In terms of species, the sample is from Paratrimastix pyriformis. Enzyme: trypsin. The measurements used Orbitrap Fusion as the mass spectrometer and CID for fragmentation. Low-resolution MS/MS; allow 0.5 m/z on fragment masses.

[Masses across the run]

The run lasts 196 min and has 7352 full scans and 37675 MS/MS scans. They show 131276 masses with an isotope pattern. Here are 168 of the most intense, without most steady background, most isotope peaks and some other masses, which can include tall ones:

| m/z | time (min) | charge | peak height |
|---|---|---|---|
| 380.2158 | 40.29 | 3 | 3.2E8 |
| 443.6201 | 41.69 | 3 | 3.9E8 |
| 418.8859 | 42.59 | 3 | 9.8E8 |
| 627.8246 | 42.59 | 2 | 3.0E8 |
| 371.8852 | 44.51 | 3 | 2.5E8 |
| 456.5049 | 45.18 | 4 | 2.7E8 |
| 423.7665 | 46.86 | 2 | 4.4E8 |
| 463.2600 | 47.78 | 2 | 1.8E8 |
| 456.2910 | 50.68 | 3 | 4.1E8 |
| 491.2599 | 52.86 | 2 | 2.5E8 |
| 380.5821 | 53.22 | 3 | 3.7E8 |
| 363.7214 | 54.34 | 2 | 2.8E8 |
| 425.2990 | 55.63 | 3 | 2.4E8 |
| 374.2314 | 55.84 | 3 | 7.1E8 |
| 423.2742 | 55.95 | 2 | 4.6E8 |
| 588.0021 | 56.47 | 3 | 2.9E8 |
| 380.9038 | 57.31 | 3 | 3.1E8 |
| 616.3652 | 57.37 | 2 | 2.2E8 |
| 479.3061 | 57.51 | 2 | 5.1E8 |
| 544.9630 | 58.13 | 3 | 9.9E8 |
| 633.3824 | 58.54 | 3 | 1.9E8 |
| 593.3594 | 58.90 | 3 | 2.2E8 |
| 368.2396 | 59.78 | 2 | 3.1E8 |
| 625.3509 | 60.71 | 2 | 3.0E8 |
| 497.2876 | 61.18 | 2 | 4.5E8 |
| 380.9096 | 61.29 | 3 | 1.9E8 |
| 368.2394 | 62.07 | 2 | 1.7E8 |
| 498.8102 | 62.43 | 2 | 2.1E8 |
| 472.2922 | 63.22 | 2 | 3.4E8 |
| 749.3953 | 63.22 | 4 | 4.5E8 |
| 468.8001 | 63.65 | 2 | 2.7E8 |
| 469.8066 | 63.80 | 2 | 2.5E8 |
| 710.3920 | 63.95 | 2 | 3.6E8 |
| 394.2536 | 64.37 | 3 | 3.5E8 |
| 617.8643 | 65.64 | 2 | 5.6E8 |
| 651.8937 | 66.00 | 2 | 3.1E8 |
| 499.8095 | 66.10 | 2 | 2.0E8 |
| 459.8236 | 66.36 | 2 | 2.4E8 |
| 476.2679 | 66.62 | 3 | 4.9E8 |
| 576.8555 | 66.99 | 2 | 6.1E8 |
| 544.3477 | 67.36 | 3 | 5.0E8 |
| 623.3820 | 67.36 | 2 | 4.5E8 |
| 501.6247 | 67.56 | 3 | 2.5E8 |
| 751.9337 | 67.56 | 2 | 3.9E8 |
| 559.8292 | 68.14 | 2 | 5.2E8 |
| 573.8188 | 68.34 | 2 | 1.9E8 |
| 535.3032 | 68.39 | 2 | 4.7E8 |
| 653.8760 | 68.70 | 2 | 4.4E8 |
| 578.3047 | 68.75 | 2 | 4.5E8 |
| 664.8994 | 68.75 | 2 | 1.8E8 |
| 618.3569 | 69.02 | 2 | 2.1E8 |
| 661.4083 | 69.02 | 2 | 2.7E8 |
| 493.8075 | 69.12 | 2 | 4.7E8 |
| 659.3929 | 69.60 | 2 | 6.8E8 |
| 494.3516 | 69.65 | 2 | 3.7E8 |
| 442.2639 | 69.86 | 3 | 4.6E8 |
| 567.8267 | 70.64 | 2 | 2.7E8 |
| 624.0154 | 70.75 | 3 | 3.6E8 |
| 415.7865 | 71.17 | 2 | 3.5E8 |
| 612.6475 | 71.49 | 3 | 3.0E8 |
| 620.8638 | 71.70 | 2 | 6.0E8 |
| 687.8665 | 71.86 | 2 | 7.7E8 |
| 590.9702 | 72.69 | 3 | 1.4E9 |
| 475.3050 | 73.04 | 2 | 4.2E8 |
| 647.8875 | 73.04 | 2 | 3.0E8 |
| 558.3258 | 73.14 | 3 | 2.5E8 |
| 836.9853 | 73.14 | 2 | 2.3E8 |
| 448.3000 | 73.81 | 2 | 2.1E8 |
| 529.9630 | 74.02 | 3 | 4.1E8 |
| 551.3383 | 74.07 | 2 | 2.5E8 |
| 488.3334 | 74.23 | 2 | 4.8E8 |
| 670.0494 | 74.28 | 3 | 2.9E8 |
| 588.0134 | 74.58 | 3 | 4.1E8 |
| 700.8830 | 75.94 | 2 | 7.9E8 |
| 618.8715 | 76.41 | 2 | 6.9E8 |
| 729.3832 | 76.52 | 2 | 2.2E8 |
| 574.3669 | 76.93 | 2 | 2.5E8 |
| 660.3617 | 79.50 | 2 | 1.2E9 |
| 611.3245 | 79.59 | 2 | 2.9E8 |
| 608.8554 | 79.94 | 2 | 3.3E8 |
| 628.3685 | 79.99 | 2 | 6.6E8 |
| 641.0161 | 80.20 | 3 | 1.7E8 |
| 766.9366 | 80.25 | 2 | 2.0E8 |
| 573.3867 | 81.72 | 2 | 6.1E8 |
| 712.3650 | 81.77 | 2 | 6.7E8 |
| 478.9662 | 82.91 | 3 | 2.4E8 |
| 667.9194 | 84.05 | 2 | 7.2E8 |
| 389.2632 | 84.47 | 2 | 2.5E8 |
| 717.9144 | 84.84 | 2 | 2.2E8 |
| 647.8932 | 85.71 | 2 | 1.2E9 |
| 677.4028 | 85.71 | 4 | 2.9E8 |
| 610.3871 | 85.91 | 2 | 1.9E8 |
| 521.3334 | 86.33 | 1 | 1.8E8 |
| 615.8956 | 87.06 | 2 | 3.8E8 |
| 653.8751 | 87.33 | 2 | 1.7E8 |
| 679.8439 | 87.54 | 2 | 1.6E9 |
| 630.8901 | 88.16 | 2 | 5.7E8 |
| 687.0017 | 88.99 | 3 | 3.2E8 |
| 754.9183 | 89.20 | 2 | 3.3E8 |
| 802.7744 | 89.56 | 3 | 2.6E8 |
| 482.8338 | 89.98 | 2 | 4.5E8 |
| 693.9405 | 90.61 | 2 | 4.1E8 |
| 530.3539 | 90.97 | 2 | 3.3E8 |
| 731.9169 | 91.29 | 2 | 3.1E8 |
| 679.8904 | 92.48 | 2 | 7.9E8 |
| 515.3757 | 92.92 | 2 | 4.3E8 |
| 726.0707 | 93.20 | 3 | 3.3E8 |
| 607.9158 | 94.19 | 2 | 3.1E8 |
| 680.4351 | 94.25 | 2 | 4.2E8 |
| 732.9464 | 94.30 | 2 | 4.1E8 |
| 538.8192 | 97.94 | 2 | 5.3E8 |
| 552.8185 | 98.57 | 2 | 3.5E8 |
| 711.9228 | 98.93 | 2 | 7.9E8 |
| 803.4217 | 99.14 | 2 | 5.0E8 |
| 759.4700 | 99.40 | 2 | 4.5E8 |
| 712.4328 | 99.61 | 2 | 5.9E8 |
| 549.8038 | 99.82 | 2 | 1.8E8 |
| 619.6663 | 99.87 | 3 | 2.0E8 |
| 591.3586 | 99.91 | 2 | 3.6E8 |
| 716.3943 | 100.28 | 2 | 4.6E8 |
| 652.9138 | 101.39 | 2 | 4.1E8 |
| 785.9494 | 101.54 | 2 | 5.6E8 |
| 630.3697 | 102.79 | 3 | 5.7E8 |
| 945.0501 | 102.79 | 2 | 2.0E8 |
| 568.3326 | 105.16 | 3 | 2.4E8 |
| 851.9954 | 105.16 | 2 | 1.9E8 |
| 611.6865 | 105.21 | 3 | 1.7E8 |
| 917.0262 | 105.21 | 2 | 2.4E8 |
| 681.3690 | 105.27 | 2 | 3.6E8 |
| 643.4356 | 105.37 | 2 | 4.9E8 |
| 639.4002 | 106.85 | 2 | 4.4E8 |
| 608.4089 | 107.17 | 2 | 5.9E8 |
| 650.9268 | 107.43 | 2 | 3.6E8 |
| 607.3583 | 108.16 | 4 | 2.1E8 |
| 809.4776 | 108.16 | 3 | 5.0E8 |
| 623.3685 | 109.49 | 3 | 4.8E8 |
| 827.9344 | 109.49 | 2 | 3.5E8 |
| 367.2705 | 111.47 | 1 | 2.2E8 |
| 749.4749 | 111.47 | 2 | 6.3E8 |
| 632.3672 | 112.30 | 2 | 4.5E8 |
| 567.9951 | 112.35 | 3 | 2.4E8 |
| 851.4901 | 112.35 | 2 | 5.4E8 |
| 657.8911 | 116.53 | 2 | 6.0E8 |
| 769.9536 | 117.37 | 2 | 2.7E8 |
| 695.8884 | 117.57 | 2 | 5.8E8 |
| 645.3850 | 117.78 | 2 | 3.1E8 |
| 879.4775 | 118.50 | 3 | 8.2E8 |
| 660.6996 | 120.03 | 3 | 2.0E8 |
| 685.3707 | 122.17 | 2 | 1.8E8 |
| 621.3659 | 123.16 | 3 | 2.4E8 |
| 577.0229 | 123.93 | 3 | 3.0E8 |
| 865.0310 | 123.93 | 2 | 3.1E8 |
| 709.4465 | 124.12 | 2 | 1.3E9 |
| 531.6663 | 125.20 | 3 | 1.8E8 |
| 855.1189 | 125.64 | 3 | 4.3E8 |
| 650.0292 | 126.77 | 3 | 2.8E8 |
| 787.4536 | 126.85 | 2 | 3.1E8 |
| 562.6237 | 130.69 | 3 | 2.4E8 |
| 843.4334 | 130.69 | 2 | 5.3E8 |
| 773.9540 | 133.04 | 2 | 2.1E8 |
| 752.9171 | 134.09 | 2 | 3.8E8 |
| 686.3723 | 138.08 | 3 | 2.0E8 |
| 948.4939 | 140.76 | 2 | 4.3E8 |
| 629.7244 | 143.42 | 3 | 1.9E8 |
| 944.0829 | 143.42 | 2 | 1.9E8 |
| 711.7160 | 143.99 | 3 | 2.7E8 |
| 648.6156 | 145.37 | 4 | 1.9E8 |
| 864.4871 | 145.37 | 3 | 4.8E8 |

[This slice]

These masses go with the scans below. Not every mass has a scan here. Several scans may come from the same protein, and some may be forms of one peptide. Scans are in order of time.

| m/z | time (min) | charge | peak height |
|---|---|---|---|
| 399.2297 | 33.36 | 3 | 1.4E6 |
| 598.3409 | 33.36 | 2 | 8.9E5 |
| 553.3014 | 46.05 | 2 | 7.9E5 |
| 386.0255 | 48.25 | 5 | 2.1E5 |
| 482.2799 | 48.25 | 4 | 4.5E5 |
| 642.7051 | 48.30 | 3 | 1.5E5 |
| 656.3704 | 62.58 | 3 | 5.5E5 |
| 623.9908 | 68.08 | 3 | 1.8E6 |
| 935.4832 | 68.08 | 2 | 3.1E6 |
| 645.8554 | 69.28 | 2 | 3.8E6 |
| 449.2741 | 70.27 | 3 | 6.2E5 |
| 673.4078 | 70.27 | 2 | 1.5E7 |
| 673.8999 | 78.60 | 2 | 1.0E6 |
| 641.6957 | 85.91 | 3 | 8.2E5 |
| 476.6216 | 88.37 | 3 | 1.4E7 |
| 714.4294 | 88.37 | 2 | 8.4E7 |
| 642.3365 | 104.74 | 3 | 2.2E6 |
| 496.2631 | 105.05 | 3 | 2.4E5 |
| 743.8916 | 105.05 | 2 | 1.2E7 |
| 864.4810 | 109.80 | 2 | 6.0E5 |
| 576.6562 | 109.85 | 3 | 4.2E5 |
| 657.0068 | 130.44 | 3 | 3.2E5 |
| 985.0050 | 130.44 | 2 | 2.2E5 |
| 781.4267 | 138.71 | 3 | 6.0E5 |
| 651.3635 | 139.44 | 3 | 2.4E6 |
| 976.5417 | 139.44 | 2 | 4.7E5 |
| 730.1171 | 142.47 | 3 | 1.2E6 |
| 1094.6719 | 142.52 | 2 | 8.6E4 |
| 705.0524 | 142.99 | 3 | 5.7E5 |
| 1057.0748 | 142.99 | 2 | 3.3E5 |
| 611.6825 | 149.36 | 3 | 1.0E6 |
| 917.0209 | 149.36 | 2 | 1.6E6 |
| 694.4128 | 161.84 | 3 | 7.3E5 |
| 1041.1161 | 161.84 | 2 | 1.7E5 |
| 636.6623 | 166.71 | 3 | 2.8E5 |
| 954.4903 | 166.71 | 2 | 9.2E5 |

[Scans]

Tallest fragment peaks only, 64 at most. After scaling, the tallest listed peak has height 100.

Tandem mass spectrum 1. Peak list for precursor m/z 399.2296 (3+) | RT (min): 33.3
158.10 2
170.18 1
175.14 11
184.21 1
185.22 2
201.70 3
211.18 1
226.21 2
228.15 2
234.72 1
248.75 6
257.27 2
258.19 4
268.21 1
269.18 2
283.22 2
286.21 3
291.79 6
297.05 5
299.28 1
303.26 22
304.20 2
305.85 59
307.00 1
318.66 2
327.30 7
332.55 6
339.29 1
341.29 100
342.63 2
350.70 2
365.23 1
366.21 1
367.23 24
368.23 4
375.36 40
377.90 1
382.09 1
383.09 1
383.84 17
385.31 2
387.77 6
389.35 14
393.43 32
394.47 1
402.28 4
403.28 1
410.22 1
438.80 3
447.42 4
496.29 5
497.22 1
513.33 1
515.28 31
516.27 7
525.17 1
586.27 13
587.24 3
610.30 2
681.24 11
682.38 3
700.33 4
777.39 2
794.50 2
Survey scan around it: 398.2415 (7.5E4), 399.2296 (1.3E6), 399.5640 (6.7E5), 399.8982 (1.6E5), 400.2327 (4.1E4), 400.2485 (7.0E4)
Annotation: 175.14 y1, 201.70 y3++, 248.75 b2++, 258.19 y4++, 286.21 y2-NH3, 303.26 y2, 305.85 b3++, 341.29 b4++, 350.70 y6++, 367.23 b1, 368.23 b1 isotope, 385.31 y3-NH3, 393.43 prec-H2O+++, 402.28 y3, 403.28 y3 isotope, 447.42 b6++, 496.29 b2, 497.22 b2 isotope, 515.28 y4, 516.27 y4 isotope, 586.27 y5, 587.24 y5 isotope, 610.30 b3, 681.24 b4, 682.38 b4 isotope, 700.33 y6, 794.50 b5
What it could be:
* [TMT6plex]-HENALVQR (almost certain)
From: Nitroreductase family (PAPYR_3425, A0ABQ8URP8)

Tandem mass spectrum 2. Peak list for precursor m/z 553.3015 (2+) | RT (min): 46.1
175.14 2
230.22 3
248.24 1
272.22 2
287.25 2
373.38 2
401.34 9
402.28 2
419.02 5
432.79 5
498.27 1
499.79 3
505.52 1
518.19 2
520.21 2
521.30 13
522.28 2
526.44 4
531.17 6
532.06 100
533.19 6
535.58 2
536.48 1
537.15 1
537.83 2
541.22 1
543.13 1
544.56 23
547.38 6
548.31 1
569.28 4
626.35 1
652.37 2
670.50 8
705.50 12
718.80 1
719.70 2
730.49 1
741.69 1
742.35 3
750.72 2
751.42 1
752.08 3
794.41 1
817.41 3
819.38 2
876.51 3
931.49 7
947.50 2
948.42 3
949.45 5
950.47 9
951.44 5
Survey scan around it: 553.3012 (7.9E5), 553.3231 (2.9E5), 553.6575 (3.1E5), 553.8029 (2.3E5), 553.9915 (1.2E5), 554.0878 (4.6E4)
Annotation: 287.25 b1, 373.38 a2, 401.34 b2, 402.28 b2 isotope, 520.21 y4-NH3, 544.56 prec-H2O++, 569.28 b4, 652.37 b5-H2O, 670.50 b5, 705.50 y6, 817.41 b6, 819.38 y7, 931.49 b7
What it could be:
* [TMT6plex]-GNPATFNR (highly likely)
From: Uncharacterized protein (PAPYR_4855, A0ABQ8UMS7)

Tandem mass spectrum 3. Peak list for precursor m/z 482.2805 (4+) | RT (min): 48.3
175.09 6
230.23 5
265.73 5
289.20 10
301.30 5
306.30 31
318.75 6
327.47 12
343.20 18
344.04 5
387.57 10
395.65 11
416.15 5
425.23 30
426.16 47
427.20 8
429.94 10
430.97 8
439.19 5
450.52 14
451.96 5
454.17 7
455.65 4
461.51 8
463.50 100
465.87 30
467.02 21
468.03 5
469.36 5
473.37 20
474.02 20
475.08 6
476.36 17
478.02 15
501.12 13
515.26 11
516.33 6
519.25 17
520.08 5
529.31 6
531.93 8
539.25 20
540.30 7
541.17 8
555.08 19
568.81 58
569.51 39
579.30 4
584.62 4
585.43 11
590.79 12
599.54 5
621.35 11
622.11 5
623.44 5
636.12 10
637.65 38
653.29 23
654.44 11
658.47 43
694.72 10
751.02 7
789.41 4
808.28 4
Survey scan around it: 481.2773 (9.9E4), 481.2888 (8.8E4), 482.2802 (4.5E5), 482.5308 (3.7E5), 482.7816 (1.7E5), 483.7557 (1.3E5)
Annotation: 175.09 y1, 289.20 y2, 301.30 b1, 343.20 b4++, 395.65 y6++, 425.23 b10+++, 426.16 y3, 427.20 y3 isotope, 463.50 b11+++, 478.02 prec-H2O++++, 501.12 b12+++ or a3, 519.25 b8++, 529.31 b3, 539.25 y4, 540.30 y4 isotope, 568.81 b9++, 621.35 y11++, 637.65 b10++, 653.29 y5, 654.44 y5 isotope, 694.72 b11++, 751.02 b12++
What it could be:
* [TMT6plex]-AVERPLAAVHNLHNR (almost certain)
From: Transcription factor (PAPYR_295, A0ABQ8UVB9)

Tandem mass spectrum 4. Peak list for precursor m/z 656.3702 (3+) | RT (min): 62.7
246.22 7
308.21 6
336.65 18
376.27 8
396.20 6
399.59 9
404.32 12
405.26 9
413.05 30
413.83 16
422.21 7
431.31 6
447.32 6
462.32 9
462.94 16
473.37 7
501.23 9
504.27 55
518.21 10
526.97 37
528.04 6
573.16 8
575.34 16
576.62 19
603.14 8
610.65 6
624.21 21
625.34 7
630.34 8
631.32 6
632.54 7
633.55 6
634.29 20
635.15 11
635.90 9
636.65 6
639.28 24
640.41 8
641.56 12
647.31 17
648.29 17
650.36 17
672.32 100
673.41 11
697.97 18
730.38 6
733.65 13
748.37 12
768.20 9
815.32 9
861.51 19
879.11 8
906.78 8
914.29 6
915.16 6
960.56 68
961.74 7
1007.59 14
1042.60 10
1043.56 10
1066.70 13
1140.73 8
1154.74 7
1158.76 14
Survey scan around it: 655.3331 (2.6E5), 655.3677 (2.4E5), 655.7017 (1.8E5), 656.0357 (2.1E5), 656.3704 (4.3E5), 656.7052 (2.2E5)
Annotation: 336.65 y8+++ or y5++, 376.27 y1, 431.31 b2, 447.32 y2, 501.23 b3-NH3 or y3-NH3, 504.27 y8++, 518.21 b3 or y3, 575.34 y4, 610.65 y10++, 630.34 b4-NH3, 647.31 b4, 648.29 b10++, 650.36 prec-H2O+++, 672.32 y5, 673.41 y5 isotope, 730.38 b5-H2O, 748.37 b5, 861.51 b6, 960.56 b7, 961.74 b7 isotope, 1007.59 y8, 1158.76 b9
What it could be:
* [TMT6plex]-SNSETLVPTHPGAAK[TMT6plex] (almost certain)
From: Uncharacterized protein (PAPYR_4855, A0ABQ8UMS7)

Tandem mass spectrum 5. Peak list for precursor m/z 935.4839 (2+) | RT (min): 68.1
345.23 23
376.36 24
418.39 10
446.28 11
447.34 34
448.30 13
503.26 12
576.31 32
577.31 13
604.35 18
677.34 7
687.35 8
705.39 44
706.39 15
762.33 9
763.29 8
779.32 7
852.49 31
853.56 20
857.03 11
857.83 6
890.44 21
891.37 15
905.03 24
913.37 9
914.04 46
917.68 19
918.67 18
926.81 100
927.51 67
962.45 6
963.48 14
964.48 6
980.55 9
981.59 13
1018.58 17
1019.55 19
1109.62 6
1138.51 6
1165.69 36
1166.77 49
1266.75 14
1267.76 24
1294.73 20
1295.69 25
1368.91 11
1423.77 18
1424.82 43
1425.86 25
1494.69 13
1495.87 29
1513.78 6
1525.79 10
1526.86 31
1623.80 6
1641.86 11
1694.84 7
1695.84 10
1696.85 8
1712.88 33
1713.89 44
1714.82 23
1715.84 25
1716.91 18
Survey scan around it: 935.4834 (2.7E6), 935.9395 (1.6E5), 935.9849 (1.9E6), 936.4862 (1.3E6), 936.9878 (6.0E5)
Annotation: 345.23 b1, 376.36 y1, 418.39 a2, 446.28 b2, 447.34 y2, 448.30 y2 isotope, 503.26 b3, 576.31 y3, 577.31 y3 isotope, 604.35 b4, 677.34 a5, 687.35 b5-H2O, 705.39 y4 or b5, 762.33 b6, 852.49 y5, 853.56 y5 isotope, 890.44 b7, 926.81 prec-H2O++, 962.45 y6-H2O, 963.48 y6-NH3, 964.48 y6-NH3 isotope, 980.55 y6, 1018.58 b8, 1165.69 y8, 1266.75 y9, 1294.73 b10, 1423.77 b11, 1424.82 y11, 1425.86 y11 isotope, 1494.69 b12, 1525.79 y12
What it could be:
* [TMT6plex]-DTGTTGQQFEEAK[TMT6plex] (almost certain)
From: Kinesin-like protein (PAPYR_7349, A0ABQ8UK85)

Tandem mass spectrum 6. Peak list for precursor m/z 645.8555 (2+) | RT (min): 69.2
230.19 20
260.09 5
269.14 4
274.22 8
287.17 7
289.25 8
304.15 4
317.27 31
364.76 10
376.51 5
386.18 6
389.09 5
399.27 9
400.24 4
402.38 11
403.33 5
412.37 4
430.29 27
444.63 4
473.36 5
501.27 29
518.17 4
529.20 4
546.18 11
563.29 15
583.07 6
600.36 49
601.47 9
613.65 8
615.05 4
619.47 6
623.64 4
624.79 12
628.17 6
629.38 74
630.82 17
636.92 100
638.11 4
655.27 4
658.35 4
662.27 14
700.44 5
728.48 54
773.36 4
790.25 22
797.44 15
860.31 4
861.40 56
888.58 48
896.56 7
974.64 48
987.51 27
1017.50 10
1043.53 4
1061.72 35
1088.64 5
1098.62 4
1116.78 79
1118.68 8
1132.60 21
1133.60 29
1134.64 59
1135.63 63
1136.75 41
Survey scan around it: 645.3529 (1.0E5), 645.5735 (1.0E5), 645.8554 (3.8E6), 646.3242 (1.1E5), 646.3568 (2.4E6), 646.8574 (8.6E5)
Annotation: 287.17 y2-NH3, 289.25 a1, 304.15 y2, 317.27 b1, 386.18 y3-NH3, 402.38 a2, 412.37 b2-H2O, 430.29 b2, 473.36 a3, 501.27 b3, 546.18 y4-NH3, 563.29 y4, 629.38 b4, 636.92 prec-H2O++, 662.27 y5, 700.44 a5, 728.48 b5, 773.36 y6-NH3, 790.25 y6, 861.40 y7, 888.58 b6, 974.64 y8, 987.51 b7, 1088.64 a8, 1098.62 b8-H2O, 1116.78 b8
What it could be:
* [TMT6plex]-SLAQVC[Carbamidomethyl]VER (almost certain)
From: L-amino acid N-acyltransferase YncA (PAPYR_802, A0ABQ8UUH9)

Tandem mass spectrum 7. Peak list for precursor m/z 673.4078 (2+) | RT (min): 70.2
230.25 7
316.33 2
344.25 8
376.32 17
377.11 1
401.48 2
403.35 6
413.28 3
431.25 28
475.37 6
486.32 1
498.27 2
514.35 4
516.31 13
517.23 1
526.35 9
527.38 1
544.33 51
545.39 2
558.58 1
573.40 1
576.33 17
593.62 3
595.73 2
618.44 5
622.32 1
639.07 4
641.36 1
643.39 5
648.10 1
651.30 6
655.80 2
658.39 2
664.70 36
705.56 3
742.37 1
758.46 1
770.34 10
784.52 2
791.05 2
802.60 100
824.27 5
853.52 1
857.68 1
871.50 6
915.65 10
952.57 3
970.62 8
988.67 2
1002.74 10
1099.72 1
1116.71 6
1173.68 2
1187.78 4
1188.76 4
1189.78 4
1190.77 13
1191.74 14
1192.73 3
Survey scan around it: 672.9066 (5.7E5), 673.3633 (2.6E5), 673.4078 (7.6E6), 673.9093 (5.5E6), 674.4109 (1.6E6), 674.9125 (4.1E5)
Annotation: 344.25 b1, 376.32 y1, 403.35 a2, 413.28 b2-H2O, 431.25 b2, 475.37 y2, 516.31 a3, 526.35 b3-H2O, 544.33 b3, 545.39 b3 isotope, 576.33 y3, 664.70 prec-H2O++, 705.56 y4, 770.34 b5, 784.52 y5-H2O, 802.60 y5, 853.52 b6-H2O, 871.50 b6, 915.65 y6, 952.57 b7-H2O, 970.62 b7, 1002.74 y7
What it could be:
* [TMT6plex]-NSLPETVK[TMT6plex] (almost certain)
From: Eukaryotic translation initiation factor 6 (EIF6, A0ABQ8UQ46)

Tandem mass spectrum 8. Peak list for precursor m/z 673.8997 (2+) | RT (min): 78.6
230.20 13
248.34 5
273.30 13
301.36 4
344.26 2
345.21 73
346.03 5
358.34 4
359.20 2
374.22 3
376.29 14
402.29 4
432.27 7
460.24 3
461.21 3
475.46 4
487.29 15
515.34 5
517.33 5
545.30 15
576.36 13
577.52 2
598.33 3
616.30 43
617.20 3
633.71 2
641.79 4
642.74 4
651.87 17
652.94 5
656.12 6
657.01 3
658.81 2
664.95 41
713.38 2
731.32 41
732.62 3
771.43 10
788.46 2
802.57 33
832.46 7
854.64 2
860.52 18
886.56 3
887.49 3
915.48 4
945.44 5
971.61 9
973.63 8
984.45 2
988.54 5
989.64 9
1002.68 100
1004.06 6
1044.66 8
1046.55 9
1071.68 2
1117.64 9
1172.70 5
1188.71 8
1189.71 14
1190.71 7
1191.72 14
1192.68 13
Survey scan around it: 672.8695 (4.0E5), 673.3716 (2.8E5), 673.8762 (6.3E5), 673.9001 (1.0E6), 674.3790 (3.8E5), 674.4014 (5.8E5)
Against scan 7, this peptide measures about 0.98 Da heavier. Shared peaks include scan 7's y1, y2, y3, y5 and y7.
Annotation: 345.21 b1, 358.34 y1-H2O, 376.29 y1, 432.27 b2, 475.46 y2, 517.33 a3, 545.30 b3, 576.36 y3, 577.52 y3 isotope, 664.95 prec-H2O++, 771.43 b5, 802.57 y5, 971.61 b7, 1002.68 y7
What it could be:
* [TMT6plex]-N[Deamidated]SLPETVK[TMT6plex] (almost certain)
From: Eukaryotic translation initiation factor 6 (EIF6, A0ABQ8UQ46)

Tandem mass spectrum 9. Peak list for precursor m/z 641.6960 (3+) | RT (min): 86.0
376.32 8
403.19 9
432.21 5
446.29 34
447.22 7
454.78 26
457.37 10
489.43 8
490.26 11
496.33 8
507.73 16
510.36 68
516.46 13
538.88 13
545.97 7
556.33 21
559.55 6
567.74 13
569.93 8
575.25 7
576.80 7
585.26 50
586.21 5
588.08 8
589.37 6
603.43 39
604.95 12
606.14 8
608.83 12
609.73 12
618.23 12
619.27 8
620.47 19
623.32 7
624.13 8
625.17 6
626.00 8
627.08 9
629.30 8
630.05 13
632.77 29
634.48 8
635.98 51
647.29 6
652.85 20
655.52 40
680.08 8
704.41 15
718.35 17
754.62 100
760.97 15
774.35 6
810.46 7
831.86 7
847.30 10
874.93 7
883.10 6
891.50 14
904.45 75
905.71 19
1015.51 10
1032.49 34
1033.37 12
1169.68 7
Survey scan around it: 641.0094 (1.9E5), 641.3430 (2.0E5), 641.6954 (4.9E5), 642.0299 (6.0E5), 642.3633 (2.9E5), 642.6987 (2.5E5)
Annotation: 403.19 y3, 446.29 b6++, 457.37 b2, 510.36 b7++, 538.88 b8++, 556.33 b3, 585.26 y10++, 603.43 b9++, 626.00 y11-H2O++, 629.30 y5-H2O, 630.05 b10-H2O++, 635.98 prec-H2O+++, 647.29 y5, 655.52 b4, 704.41 b11++, 718.35 y6, 754.62 b5, 760.97 b12++, 810.46 b13++, 847.30 y7, 874.93 b14++, 891.50 b6, 904.45 y8, 1015.51 y9-NH3, 1032.49 y9, 1033.37 y9 isotope, 1169.68 y10
What it could be:
* [TMT6plex]-NIVVVHQGEAMIVER (almost certain)
From: Band 7/Mec-2 family protein (PAPYR_6791, A0ABQ8UGX3)

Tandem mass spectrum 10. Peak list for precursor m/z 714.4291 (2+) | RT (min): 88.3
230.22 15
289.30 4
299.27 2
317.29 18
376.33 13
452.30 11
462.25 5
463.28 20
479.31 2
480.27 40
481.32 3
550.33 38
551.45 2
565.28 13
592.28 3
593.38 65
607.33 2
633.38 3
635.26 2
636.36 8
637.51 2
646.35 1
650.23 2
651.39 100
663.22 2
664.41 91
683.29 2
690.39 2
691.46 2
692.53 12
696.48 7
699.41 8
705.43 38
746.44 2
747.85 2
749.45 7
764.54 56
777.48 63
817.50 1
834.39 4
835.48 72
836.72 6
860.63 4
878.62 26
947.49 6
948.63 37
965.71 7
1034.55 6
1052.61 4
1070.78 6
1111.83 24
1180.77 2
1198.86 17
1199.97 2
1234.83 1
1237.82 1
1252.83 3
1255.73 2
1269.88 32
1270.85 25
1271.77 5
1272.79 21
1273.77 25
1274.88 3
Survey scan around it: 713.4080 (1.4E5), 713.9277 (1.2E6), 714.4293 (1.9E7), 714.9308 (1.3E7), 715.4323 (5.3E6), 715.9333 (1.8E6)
Annotation: 289.30 a1, 317.29 b1, 376.33 y1, 452.30 a2, 462.25 b2-H2O, 463.28 y2, 480.27 b2, 481.32 b2 isotope, 550.33 y3, 551.45 y3 isotope, 565.28 a3, 593.38 b3, 633.38 y4-H2O, 636.36 a4, 651.39 y4, 664.41 b4, 705.43 prec-H2O++, 746.44 y5-H2O, 749.45 a5, 764.54 y5, 777.48 b5, 817.50 y6-H2O, 835.48 y6, 860.63 b6-H2O, 878.62 b6, 947.49 b7-H2O, 948.63 y7, 965.71 b7, 1034.55 b8-H2O, 1052.61 b8, 1111.83 y8
What it could be:
* [TMT6plex]-SYLAITSSK[TMT6plex] (almost certain)
From: Receptor expression-enhancing protein 5/6 (PAPYR_5862, A0ABQ8UJ66)

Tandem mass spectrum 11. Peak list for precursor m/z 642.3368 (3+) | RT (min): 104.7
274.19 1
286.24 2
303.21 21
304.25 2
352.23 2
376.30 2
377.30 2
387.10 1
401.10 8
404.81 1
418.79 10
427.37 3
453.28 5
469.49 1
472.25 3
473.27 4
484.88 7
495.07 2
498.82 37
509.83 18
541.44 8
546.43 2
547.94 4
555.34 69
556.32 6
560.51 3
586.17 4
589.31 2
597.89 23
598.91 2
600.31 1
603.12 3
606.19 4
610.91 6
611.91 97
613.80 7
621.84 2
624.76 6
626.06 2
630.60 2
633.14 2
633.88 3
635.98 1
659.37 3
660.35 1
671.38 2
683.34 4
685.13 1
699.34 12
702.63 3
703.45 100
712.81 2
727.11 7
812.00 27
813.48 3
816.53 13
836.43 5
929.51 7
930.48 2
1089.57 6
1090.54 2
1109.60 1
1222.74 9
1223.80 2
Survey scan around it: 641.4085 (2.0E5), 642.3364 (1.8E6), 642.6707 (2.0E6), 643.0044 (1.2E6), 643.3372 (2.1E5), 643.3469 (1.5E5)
Annotation: 303.21 y2, 352.23 y6++, 418.79 b6++, 472.25 b2, 498.82 b7++, 555.34 b8++, 586.17 b4, 589.31 y5-NH3, 606.19 y5, 611.91 b9++, 613.80 y10++, 699.34 b5 or y12++, 703.45 y6, 812.00 b13++, 816.53 y7, 836.43 b6, 929.51 y8, 930.48 y8 isotope, 1089.57 y9, 1090.54 y9 isotope, 1109.60 b8, 1222.74 b9, 1223.80 b9 isotope
What it could be:
* [TMT6plex]-LEGGIHC[Carbamidomethyl]LIPGMDQR (almost certain)
From: Band 7/Mec-2 family protein (PAPYR_6791, A0ABQ8UGX3)

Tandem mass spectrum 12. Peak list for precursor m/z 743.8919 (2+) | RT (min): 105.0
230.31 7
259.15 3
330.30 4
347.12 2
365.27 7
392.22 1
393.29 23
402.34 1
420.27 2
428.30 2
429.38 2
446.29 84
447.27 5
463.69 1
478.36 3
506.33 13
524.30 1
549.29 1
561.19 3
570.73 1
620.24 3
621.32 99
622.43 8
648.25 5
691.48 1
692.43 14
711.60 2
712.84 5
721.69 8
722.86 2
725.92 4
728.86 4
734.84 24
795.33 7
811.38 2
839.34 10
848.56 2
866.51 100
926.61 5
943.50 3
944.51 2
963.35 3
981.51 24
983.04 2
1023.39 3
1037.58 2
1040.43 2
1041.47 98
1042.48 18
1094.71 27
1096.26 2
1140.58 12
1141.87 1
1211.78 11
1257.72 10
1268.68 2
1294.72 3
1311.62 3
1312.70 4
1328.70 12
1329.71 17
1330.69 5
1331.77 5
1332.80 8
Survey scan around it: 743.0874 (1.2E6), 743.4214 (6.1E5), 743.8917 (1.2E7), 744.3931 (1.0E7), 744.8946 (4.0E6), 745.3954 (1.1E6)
Annotation: 259.15 y2-NH3, 330.30 y3-NH3, 365.27 a1, 393.29 b1, 428.30 y4-H2O, 429.38 y4-NH3, 446.29 y4, 447.27 y4 isotope, 478.36 a2, 506.33 b2, 561.19 y5, 621.32 b3, 622.43 b3 isotope, 648.25 y6, 692.43 b4, 734.84 prec-H2O++, 795.33 y7, 839.34 b5, 848.56 y8-H2O, 866.51 y8, 926.61 b6, 981.51 y9, 1041.47 b7, 1042.48 b7 isotope, 1094.71 y10, 1140.58 b8, 1211.78 b9, 1294.72 b10-H2O, 1312.70 b10
What it could be:
* [TMT6plex]-YIDAFSDVATR (almost certain)
From: Band 7/Mec-2 family protein (PAPYR_6791, A0ABQ8UGX3)

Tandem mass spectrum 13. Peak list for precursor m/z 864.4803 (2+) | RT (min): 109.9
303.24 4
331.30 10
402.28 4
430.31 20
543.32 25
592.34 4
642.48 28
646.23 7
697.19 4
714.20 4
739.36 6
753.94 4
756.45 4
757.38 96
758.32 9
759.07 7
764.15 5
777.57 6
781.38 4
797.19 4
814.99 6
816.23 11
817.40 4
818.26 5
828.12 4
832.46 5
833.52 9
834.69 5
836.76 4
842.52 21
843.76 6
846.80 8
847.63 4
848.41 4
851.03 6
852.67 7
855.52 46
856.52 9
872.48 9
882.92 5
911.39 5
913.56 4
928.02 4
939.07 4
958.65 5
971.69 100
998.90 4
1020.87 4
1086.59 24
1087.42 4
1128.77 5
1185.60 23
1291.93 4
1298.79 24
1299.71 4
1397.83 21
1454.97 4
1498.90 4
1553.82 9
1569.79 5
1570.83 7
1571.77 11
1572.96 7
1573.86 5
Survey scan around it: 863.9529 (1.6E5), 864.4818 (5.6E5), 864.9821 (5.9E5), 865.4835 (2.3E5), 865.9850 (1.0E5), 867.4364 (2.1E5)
Annotation: 303.24 a1, 331.30 b1, 402.28 a2, 430.31 b2, 543.32 b3, 642.48 b4, 757.38 b5, 758.32 b5 isotope, 855.52 prec-H2O++, 872.48 y7, 913.56 b7, 971.69 y8, 1086.59 y9, 1087.42 y9 isotope, 1128.77 b9, 1185.60 y10, 1298.79 y11, 1299.71 y11 isotope, 1397.83 y12, 1553.82 b12
What it could be:
* [TMT6plex]-TVLVDVGTNYYVR (almost certain)
From: Band 7/Mec-2 family protein (PAPYR_6791, A0ABQ8UGX3)

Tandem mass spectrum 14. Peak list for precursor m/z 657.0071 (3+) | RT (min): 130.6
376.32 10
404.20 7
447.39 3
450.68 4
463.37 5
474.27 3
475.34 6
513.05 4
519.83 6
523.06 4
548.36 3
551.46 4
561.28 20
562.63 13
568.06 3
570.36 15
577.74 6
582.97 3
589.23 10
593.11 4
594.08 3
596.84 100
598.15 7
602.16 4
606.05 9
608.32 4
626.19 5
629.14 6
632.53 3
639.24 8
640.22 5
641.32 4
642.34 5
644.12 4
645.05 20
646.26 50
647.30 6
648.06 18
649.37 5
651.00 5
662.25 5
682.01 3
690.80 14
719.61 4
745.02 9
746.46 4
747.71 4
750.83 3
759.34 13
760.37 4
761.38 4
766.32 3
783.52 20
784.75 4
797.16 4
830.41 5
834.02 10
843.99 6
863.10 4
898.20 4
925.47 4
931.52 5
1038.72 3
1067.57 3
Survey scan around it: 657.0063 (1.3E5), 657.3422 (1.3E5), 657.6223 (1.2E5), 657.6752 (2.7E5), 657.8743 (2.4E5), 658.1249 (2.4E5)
Annotation: 404.20 y3, 561.28 b8-H2O++, 570.36 b8++, 589.23 y5, 596.84 b9-H2O++, 606.05 b9++, 646.26 y6, 647.30 y6 isotope, 690.80 b11++, 759.34 y7, 760.37 y7 isotope, 783.52 b13++, 830.41 y8, 834.02 b14++, 925.47 b6, 931.52 y9
What it could be:
* [TMT6plex]-LTSAYC[Carbamidomethyl]LTALGNATFH (almost certain)
From: Eukaryotic translation initiation factor 6 (EIF6, A0ABQ8UQ46)

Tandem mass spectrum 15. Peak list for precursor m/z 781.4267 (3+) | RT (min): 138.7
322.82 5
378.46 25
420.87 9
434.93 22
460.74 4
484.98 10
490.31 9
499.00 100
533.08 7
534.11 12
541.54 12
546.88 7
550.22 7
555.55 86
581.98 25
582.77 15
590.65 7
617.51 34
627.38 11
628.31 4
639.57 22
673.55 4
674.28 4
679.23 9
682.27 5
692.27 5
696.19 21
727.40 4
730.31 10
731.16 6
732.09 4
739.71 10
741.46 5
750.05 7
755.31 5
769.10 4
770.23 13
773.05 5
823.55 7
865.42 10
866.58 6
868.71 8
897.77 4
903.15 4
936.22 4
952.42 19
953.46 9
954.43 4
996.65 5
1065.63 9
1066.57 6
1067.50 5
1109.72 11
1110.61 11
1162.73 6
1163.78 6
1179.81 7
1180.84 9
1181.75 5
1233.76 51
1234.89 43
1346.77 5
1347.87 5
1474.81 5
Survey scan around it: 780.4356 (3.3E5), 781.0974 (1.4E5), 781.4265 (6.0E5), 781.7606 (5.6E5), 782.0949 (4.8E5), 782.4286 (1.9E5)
Annotation: 378.46 b4++, 434.93 b5++, 490.31 b2, 499.00 b6++, 550.22 y4, 555.55 b7++, 617.51 y10++, 627.38 b3, 628.31 b3 isotope, 639.57 b9++, 679.23 y5, 696.19 b10++, 739.71 b11++, 755.31 b4, 823.55 b12-H2O++, 865.42 y6, 866.58 y6 isotope, 952.42 y7, 953.46 y7 isotope, 996.65 b6, 1065.63 y8, 1066.57 y8 isotope, 1109.72 b7, 1233.76 y10, 1234.89 y10 isotope, 1346.77 y11, 1347.87 y11 isotope, 1474.81 y12
What it could be:
* [TMT6plex]-IFHQIQLPALSWENFNR (almost certain)
From: Sugar-phosphate:phosphate translocator (PAPYR_178, A0ABQ8UV30)

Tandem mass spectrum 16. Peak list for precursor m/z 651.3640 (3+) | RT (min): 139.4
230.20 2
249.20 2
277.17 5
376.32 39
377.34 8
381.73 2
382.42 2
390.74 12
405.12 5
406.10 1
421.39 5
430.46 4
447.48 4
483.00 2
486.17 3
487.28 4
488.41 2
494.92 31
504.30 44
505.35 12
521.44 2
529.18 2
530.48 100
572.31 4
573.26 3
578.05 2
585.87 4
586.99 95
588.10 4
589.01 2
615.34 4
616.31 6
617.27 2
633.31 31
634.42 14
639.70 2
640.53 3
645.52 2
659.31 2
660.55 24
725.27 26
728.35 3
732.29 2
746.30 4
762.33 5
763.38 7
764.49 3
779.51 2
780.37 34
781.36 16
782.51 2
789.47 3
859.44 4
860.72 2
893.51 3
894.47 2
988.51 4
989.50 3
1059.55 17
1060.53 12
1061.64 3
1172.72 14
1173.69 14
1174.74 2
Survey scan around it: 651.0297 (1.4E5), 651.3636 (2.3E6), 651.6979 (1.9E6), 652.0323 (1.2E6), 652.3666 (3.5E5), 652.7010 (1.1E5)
Annotation: 376.32 y1, 377.34 y1 isotope, 390.74 y4++, 483.00 y6++, 487.28 y2-NH3, 494.92 b7++, 504.30 y2, 505.35 y2 isotope, 530.48 b8++, 572.31 b3, 586.99 b9++, 615.34 y3-H2O, 616.31 y3-NH3, 617.27 y3-NH3 isotope, 633.31 y3, 634.42 y3 isotope, 659.31 b4, 660.55 b10++, 725.27 b11++, 728.35 b5-H2O, 746.30 b5, 762.33 y4-H2O, 763.38 y4-NH3, 764.49 y4-NH3 isotope, 780.37 y4, 781.36 y4 isotope, 859.44 b6, 893.51 y5, 894.47 y5 isotope, 988.51 b7, 989.50 b7 isotope, 1059.55 b8, 1060.53 b8 isotope, 1172.72 b9
What it could be:
* [TMT6plex]-DNISSIEAIFEQK[TMT6plex] (almost certain)
From: Band 7/Mec-2 family protein (PAPYR_6791, A0ABQ8UGX3)

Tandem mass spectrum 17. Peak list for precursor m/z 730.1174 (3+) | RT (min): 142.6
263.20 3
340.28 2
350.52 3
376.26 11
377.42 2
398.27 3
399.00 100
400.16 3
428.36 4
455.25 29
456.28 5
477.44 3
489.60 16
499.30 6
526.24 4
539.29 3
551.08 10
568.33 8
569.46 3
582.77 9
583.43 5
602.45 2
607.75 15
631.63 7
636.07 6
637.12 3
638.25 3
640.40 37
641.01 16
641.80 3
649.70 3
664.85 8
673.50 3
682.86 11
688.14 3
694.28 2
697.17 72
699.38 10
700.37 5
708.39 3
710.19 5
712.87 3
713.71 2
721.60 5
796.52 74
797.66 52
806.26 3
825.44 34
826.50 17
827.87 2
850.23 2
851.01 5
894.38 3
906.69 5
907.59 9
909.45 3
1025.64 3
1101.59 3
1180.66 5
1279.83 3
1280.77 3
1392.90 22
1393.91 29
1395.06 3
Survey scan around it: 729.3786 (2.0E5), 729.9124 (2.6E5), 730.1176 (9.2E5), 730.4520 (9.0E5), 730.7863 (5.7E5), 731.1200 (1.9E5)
Annotation: 376.26 y1, 377.42 y1 isotope, 399.00 y5++, 428.36 b2, 455.25 y6++, 489.60 y2, 499.30 b3, 526.24 b8++, 582.77 b9++, 602.45 y3, 640.40 b10++, 682.86 y10++, 697.17 b11++, 699.38 y4, 700.37 y4 isotope, 796.52 y5, 825.44 b6, 826.50 b6 isotope, 909.45 y6, 1279.83 b10, 1280.77 b10 isotope, 1392.90 b11
What it could be:
* [TMT6plex]-VVAPTQPELDLPPIIK[TMT6plex] (almost certain)
From: Transcription factor (PAPYR_295, A0ABQ8UVB9)

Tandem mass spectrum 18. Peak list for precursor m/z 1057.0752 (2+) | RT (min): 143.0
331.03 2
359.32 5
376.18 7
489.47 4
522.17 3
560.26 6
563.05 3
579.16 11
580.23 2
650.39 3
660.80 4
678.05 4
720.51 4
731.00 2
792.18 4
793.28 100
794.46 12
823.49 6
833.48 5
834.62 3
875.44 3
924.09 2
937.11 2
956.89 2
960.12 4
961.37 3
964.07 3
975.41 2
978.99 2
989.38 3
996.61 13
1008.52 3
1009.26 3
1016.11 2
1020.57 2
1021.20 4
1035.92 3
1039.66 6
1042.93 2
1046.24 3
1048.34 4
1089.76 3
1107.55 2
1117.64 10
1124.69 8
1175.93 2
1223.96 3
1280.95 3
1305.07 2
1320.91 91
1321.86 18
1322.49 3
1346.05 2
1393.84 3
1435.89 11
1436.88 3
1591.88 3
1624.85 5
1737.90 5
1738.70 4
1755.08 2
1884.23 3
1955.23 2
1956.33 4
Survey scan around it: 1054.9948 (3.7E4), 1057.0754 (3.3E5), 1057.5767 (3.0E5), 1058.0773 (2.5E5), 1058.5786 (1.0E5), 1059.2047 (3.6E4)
Annotation: 376.18 y1, 489.47 y2, 522.17 b2, 560.26 y3, 563.05 y7++, 579.16 b3, 580.23 b3 isotope, 650.39 a4, 720.51 y4, 793.28 b5, 794.46 b5 isotope, 833.48 y5, 834.62 y5 isotope, 989.38 b7, 996.61 y6, 1048.34 prec-H2O++, 1117.64 b8, 1124.69 y7, 1320.91 y9, 1321.86 y9 isotope, 1393.84 b10, 1435.89 y10, 1436.88 y10 isotope, 1591.88 y12, 1624.85 b12, 1755.08 y13
What it could be:
* [TMT6plex]-EYGVDPVQYLC[Carbamidomethyl]ALK[TMT6plex] (almost certain)
From: Band 7/Mec-2 family protein (PAPYR_6791, A0ABQ8UGX3)

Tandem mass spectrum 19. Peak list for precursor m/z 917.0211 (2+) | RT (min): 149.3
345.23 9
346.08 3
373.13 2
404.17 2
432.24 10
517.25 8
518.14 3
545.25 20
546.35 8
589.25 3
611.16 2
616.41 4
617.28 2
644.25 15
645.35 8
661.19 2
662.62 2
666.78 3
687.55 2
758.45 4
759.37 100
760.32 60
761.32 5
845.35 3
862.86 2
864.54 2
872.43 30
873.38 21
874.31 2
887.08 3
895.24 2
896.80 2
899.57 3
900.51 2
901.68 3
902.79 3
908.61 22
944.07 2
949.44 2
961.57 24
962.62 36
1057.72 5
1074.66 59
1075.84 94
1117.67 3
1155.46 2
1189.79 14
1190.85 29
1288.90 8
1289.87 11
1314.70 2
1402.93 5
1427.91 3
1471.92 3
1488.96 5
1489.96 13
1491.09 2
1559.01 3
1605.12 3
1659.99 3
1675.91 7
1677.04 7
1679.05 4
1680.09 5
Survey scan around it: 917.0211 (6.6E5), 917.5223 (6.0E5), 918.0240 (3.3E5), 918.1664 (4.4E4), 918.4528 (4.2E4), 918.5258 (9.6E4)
Annotation: 345.23 b1, 404.17 a2, 432.24 b2, 517.25 a3, 545.25 b3, 546.35 b3 isotope, 589.25 y5, 616.41 a4, 644.25 b4, 645.35 b4 isotope, 759.37 b5, 760.32 b5 isotope, 864.54 y7, 872.43 b6, 873.38 b6 isotope, 961.57 y8, 1057.72 y9-NH3, 1074.66 y9, 1189.79 y10, 1288.90 y11, 1314.70 b10-NH3, 1427.91 b11-NH3, 1471.92 y13-NH3, 1488.96 y13
What it could be:
* [TMT6plex]-DSLVDLPFQSIITR (almost certain)
From: Band 7/Mec-2 family protein (PAPYR_6791, A0ABQ8UGX3)

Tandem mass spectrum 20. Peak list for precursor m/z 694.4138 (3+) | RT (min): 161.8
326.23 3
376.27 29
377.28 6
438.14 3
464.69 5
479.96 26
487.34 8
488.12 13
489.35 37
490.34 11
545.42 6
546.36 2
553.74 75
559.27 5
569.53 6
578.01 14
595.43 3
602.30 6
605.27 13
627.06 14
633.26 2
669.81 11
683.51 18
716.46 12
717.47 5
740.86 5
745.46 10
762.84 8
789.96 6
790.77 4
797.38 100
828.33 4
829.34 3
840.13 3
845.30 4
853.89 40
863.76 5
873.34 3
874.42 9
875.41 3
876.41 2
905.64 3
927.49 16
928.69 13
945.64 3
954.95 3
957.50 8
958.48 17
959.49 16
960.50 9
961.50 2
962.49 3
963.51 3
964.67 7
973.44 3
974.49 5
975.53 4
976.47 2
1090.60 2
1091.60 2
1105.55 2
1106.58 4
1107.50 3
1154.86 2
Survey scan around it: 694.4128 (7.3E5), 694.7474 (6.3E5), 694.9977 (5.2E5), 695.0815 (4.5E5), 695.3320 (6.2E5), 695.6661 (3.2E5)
Annotation: 376.27 y1, 377.28 y1 isotope, 489.35 y2, 490.34 y2 isotope, 578.01 y8++, 602.30 y3, 627.06 b10++, 683.51 b11++, 716.46 y4, 717.47 y4 isotope, 797.38 b13++, 828.33 b6, 829.34 b6 isotope, 853.89 b14++, 927.49 b7, 1154.86 y8
What it could be:
* [TMT6plex]-VATPDDVPDLLNLIK[TMT6plex] (almost certain)
From: L-amino acid N-acyltransferase YncA (PAPYR_802, A0ABQ8UUH9)

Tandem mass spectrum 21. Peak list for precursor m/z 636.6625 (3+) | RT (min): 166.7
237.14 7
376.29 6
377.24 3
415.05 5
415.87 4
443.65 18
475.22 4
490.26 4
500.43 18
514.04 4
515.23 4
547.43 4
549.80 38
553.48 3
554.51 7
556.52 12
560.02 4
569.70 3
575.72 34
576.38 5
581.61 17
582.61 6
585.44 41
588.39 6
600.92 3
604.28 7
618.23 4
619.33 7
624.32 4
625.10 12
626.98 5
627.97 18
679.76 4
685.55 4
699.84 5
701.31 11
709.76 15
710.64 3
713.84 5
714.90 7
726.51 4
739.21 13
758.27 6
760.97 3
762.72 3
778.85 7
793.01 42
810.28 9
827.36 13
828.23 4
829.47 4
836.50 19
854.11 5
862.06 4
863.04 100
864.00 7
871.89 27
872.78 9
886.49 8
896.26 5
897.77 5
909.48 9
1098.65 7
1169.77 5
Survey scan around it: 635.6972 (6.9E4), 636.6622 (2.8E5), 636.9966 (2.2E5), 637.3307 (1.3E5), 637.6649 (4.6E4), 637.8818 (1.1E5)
Annotation: 237.14 y2, 443.65 b8++, 500.43 b9++, 549.80 b10++, 585.44 b11++, 588.39 b4, 625.10 y5, 699.84 b13++, 701.31 b5, 739.21 y6, 758.27 b6, 793.01 b14++, 810.28 y7, 827.36 b15-H2O++, 836.50 b15++, 863.04 b16-H2O++, 871.89 b16++, 886.49 b8, 909.48 y8, 1098.65 b10, 1169.77 b11
What it could be:
* [TMT6plex]-GSDVIGAGLVANDWSAF (almost certain)
From: Eukaryotic translation initiation factor 6 (EIF6, A0ABQ8UQ46)

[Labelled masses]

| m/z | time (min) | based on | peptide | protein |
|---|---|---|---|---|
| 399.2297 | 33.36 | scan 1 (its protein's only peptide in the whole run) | [TMT6plex]-HENALVQR | Nitroreductase family (A0ABQ8URP8) (rests on one peptide) |
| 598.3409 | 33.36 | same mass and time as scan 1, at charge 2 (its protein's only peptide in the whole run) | [TMT6plex]-HENALVQR | Nitroreductase family (A0ABQ8URP8) (rests on one peptide) |
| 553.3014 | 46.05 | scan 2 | [TMT6plex]-GNPATFNR | Uncharacterized protein (A0ABQ8UMS7) |
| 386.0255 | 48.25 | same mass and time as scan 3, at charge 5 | [TMT6plex]-AVERPLAAVHNLHNR | Transcription factor (A0ABQ8UVB9) |
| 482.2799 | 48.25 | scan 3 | [TMT6plex]-AVERPLAAVHNLHNR | Transcription factor (A0ABQ8UVB9) |
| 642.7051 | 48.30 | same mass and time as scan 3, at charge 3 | [TMT6plex]-AVERPLAAVHNLHNR | Transcription factor (A0ABQ8UVB9) |
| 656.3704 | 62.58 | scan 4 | [TMT6plex]-SNSETLVPTHPGAAK[TMT6plex] | Uncharacterized protein (A0ABQ8UMS7) |
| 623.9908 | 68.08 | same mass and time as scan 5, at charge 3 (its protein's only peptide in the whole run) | [TMT6plex]-DTGTTGQQFEEAK[TMT6plex] | Kinesin-like protein (A0ABQ8UK85) (rests on one peptide) |
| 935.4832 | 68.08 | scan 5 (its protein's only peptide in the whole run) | [TMT6plex]-DTGTTGQQFEEAK[TMT6plex] | Kinesin-like protein (A0ABQ8UK85) (rests on one peptide) |
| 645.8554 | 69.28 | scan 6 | [TMT6plex]-SLAQVC[Carbamidomethyl]VER | L-amino acid N-acyltransferase YncA (A0ABQ8UUH9) |
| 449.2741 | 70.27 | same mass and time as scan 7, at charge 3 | [TMT6plex]-NSLPETVK[TMT6plex] | EIF6 |
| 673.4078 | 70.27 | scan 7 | [TMT6plex]-NSLPETVK[TMT6plex] | EIF6 |
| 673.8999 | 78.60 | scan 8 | [TMT6plex]-N[Deamidated]SLPETVK[TMT6plex] | EIF6 |
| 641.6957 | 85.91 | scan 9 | [TMT6plex]-NIVVVHQGEAMIVER | Band 7/Mec-2 family protein (A0ABQ8UGX3) |
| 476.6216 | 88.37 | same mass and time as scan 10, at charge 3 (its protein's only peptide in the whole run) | [TMT6plex]-SYLAITSSK[TMT6plex] | Receptor expression-enhancing protein 5/6 (A0ABQ8UJ66) (rests on one peptide) |
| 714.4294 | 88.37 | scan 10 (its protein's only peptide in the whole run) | [TMT6plex]-SYLAITSSK[TMT6plex] | Receptor expression-enhancing protein 5/6 (A0ABQ8UJ66) (rests on one peptide) |
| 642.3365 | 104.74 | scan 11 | [TMT6plex]-LEGGIHC[Carbamidomethyl]LIPGMDQR | Band 7/Mec-2 family protein (A0ABQ8UGX3) |
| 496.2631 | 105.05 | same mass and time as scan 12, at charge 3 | [TMT6plex]-YIDAFSDVATR | Band 7/Mec-2 family protein (A0ABQ8UGX3) |
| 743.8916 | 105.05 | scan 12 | [TMT6plex]-YIDAFSDVATR | Band 7/Mec-2 family protein (A0ABQ8UGX3) |
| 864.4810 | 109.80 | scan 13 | [TMT6plex]-TVLVDVGTNYYVR | Band 7/Mec-2 family protein (A0ABQ8UGX3) |
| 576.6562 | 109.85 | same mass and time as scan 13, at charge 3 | [TMT6plex]-TVLVDVGTNYYVR | Band 7/Mec-2 family protein (A0ABQ8UGX3) |
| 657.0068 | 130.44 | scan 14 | [TMT6plex]-LTSAYC[Carbamidomethyl]LTALGNATFH | EIF6 |
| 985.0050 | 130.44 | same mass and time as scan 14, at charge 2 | [TMT6plex]-LTSAYC[Carbamidomethyl]LTALGNATFH | EIF6 |
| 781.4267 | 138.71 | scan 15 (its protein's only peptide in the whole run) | [TMT6plex]-IFHQIQLPALSWENFNR | Sugar-phosphate:phosphate translocator (A0ABQ8UV30) (rests on one peptide) |
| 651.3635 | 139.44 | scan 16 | [TMT6plex]-DNISSIEAIFEQK[TMT6plex] | Band 7/Mec-2 family protein (A0ABQ8UGX3) |
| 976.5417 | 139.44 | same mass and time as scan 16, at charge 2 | [TMT6plex]-DNISSIEAIFEQK[TMT6plex] | Band 7/Mec-2 family protein (A0ABQ8UGX3) |
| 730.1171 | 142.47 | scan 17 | [TMT6plex]-VVAPTQPELDLPPIIK[TMT6plex] | Transcription factor (A0ABQ8UVB9) |
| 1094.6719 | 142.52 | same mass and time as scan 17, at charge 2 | [TMT6plex]-VVAPTQPELDLPPIIK[TMT6plex] | Transcription factor (A0ABQ8UVB9) |
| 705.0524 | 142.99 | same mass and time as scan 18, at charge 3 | [TMT6plex]-EYGVDPVQYLC[Carbamidomethyl]ALK[TMT6plex] | Band 7/Mec-2 family protein (A0ABQ8UGX3) |
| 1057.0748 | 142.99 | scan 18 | [TMT6plex]-EYGVDPVQYLC[Carbamidomethyl]ALK[TMT6plex] | Band 7/Mec-2 family protein (A0ABQ8UGX3) |
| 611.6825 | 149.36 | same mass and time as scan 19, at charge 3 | [TMT6plex]-DSLVDLPFQSIITR | Band 7/Mec-2 family protein (A0ABQ8UGX3) |
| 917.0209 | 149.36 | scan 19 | [TMT6plex]-DSLVDLPFQSIITR | Band 7/Mec-2 family protein (A0ABQ8UGX3) |
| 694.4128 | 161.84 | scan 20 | [TMT6plex]-VATPDDVPDLLNLIK[TMT6plex] | L-amino acid N-acyltransferase YncA (A0ABQ8UUH9) |
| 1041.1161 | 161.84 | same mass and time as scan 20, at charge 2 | [TMT6plex]-VATPDDVPDLLNLIK[TMT6plex] | L-amino acid N-acyltransferase YncA (A0ABQ8UUH9) |
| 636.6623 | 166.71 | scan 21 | [TMT6plex]-GSDVIGAGLVANDWSAF | EIF6 |
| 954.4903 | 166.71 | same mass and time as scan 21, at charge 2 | [TMT6plex]-GSDVIGAGLVANDWSAF | EIF6 |

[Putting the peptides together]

- Scans 2 and 4: 2 peptides of Uncharacterized protein (PAPYR_4855, A0ABQ8UMS7). These scans cover residues 218-225 and 747-761 of its 1039 residues.
- Scans 3 and 17: 2 peptides of Transcription factor (PAPYR_295, A0ABQ8UVB9). These scans cover residues 936-950 and 1043-1058 of its 1185 residues.
- Scans 6 and 20: 2 peptides of L-amino acid N-acyltransferase YncA (PAPYR_802, A0ABQ8UUH9). These scans cover residues 26-40 and 128-136 of its 192 residues.
- Scans 7, 8, 14 and 21: 3 peptides of Eukaryotic translation initiation factor 6 (EIF6, A0ABQ8UQ46). These scans cover residues 19-34, 85-92 and 188-204 of its 243 residues.
- Scans 9, 11, 12, 13, 16, 18 and 19: 7 peptides of Band 7/Mec-2 family protein (PAPYR_6791, A0ABQ8UGX3). These scans cover residues 15-27, 46-58, 142-156, 164-178, 217-230 and 373-397 of its 467 residues.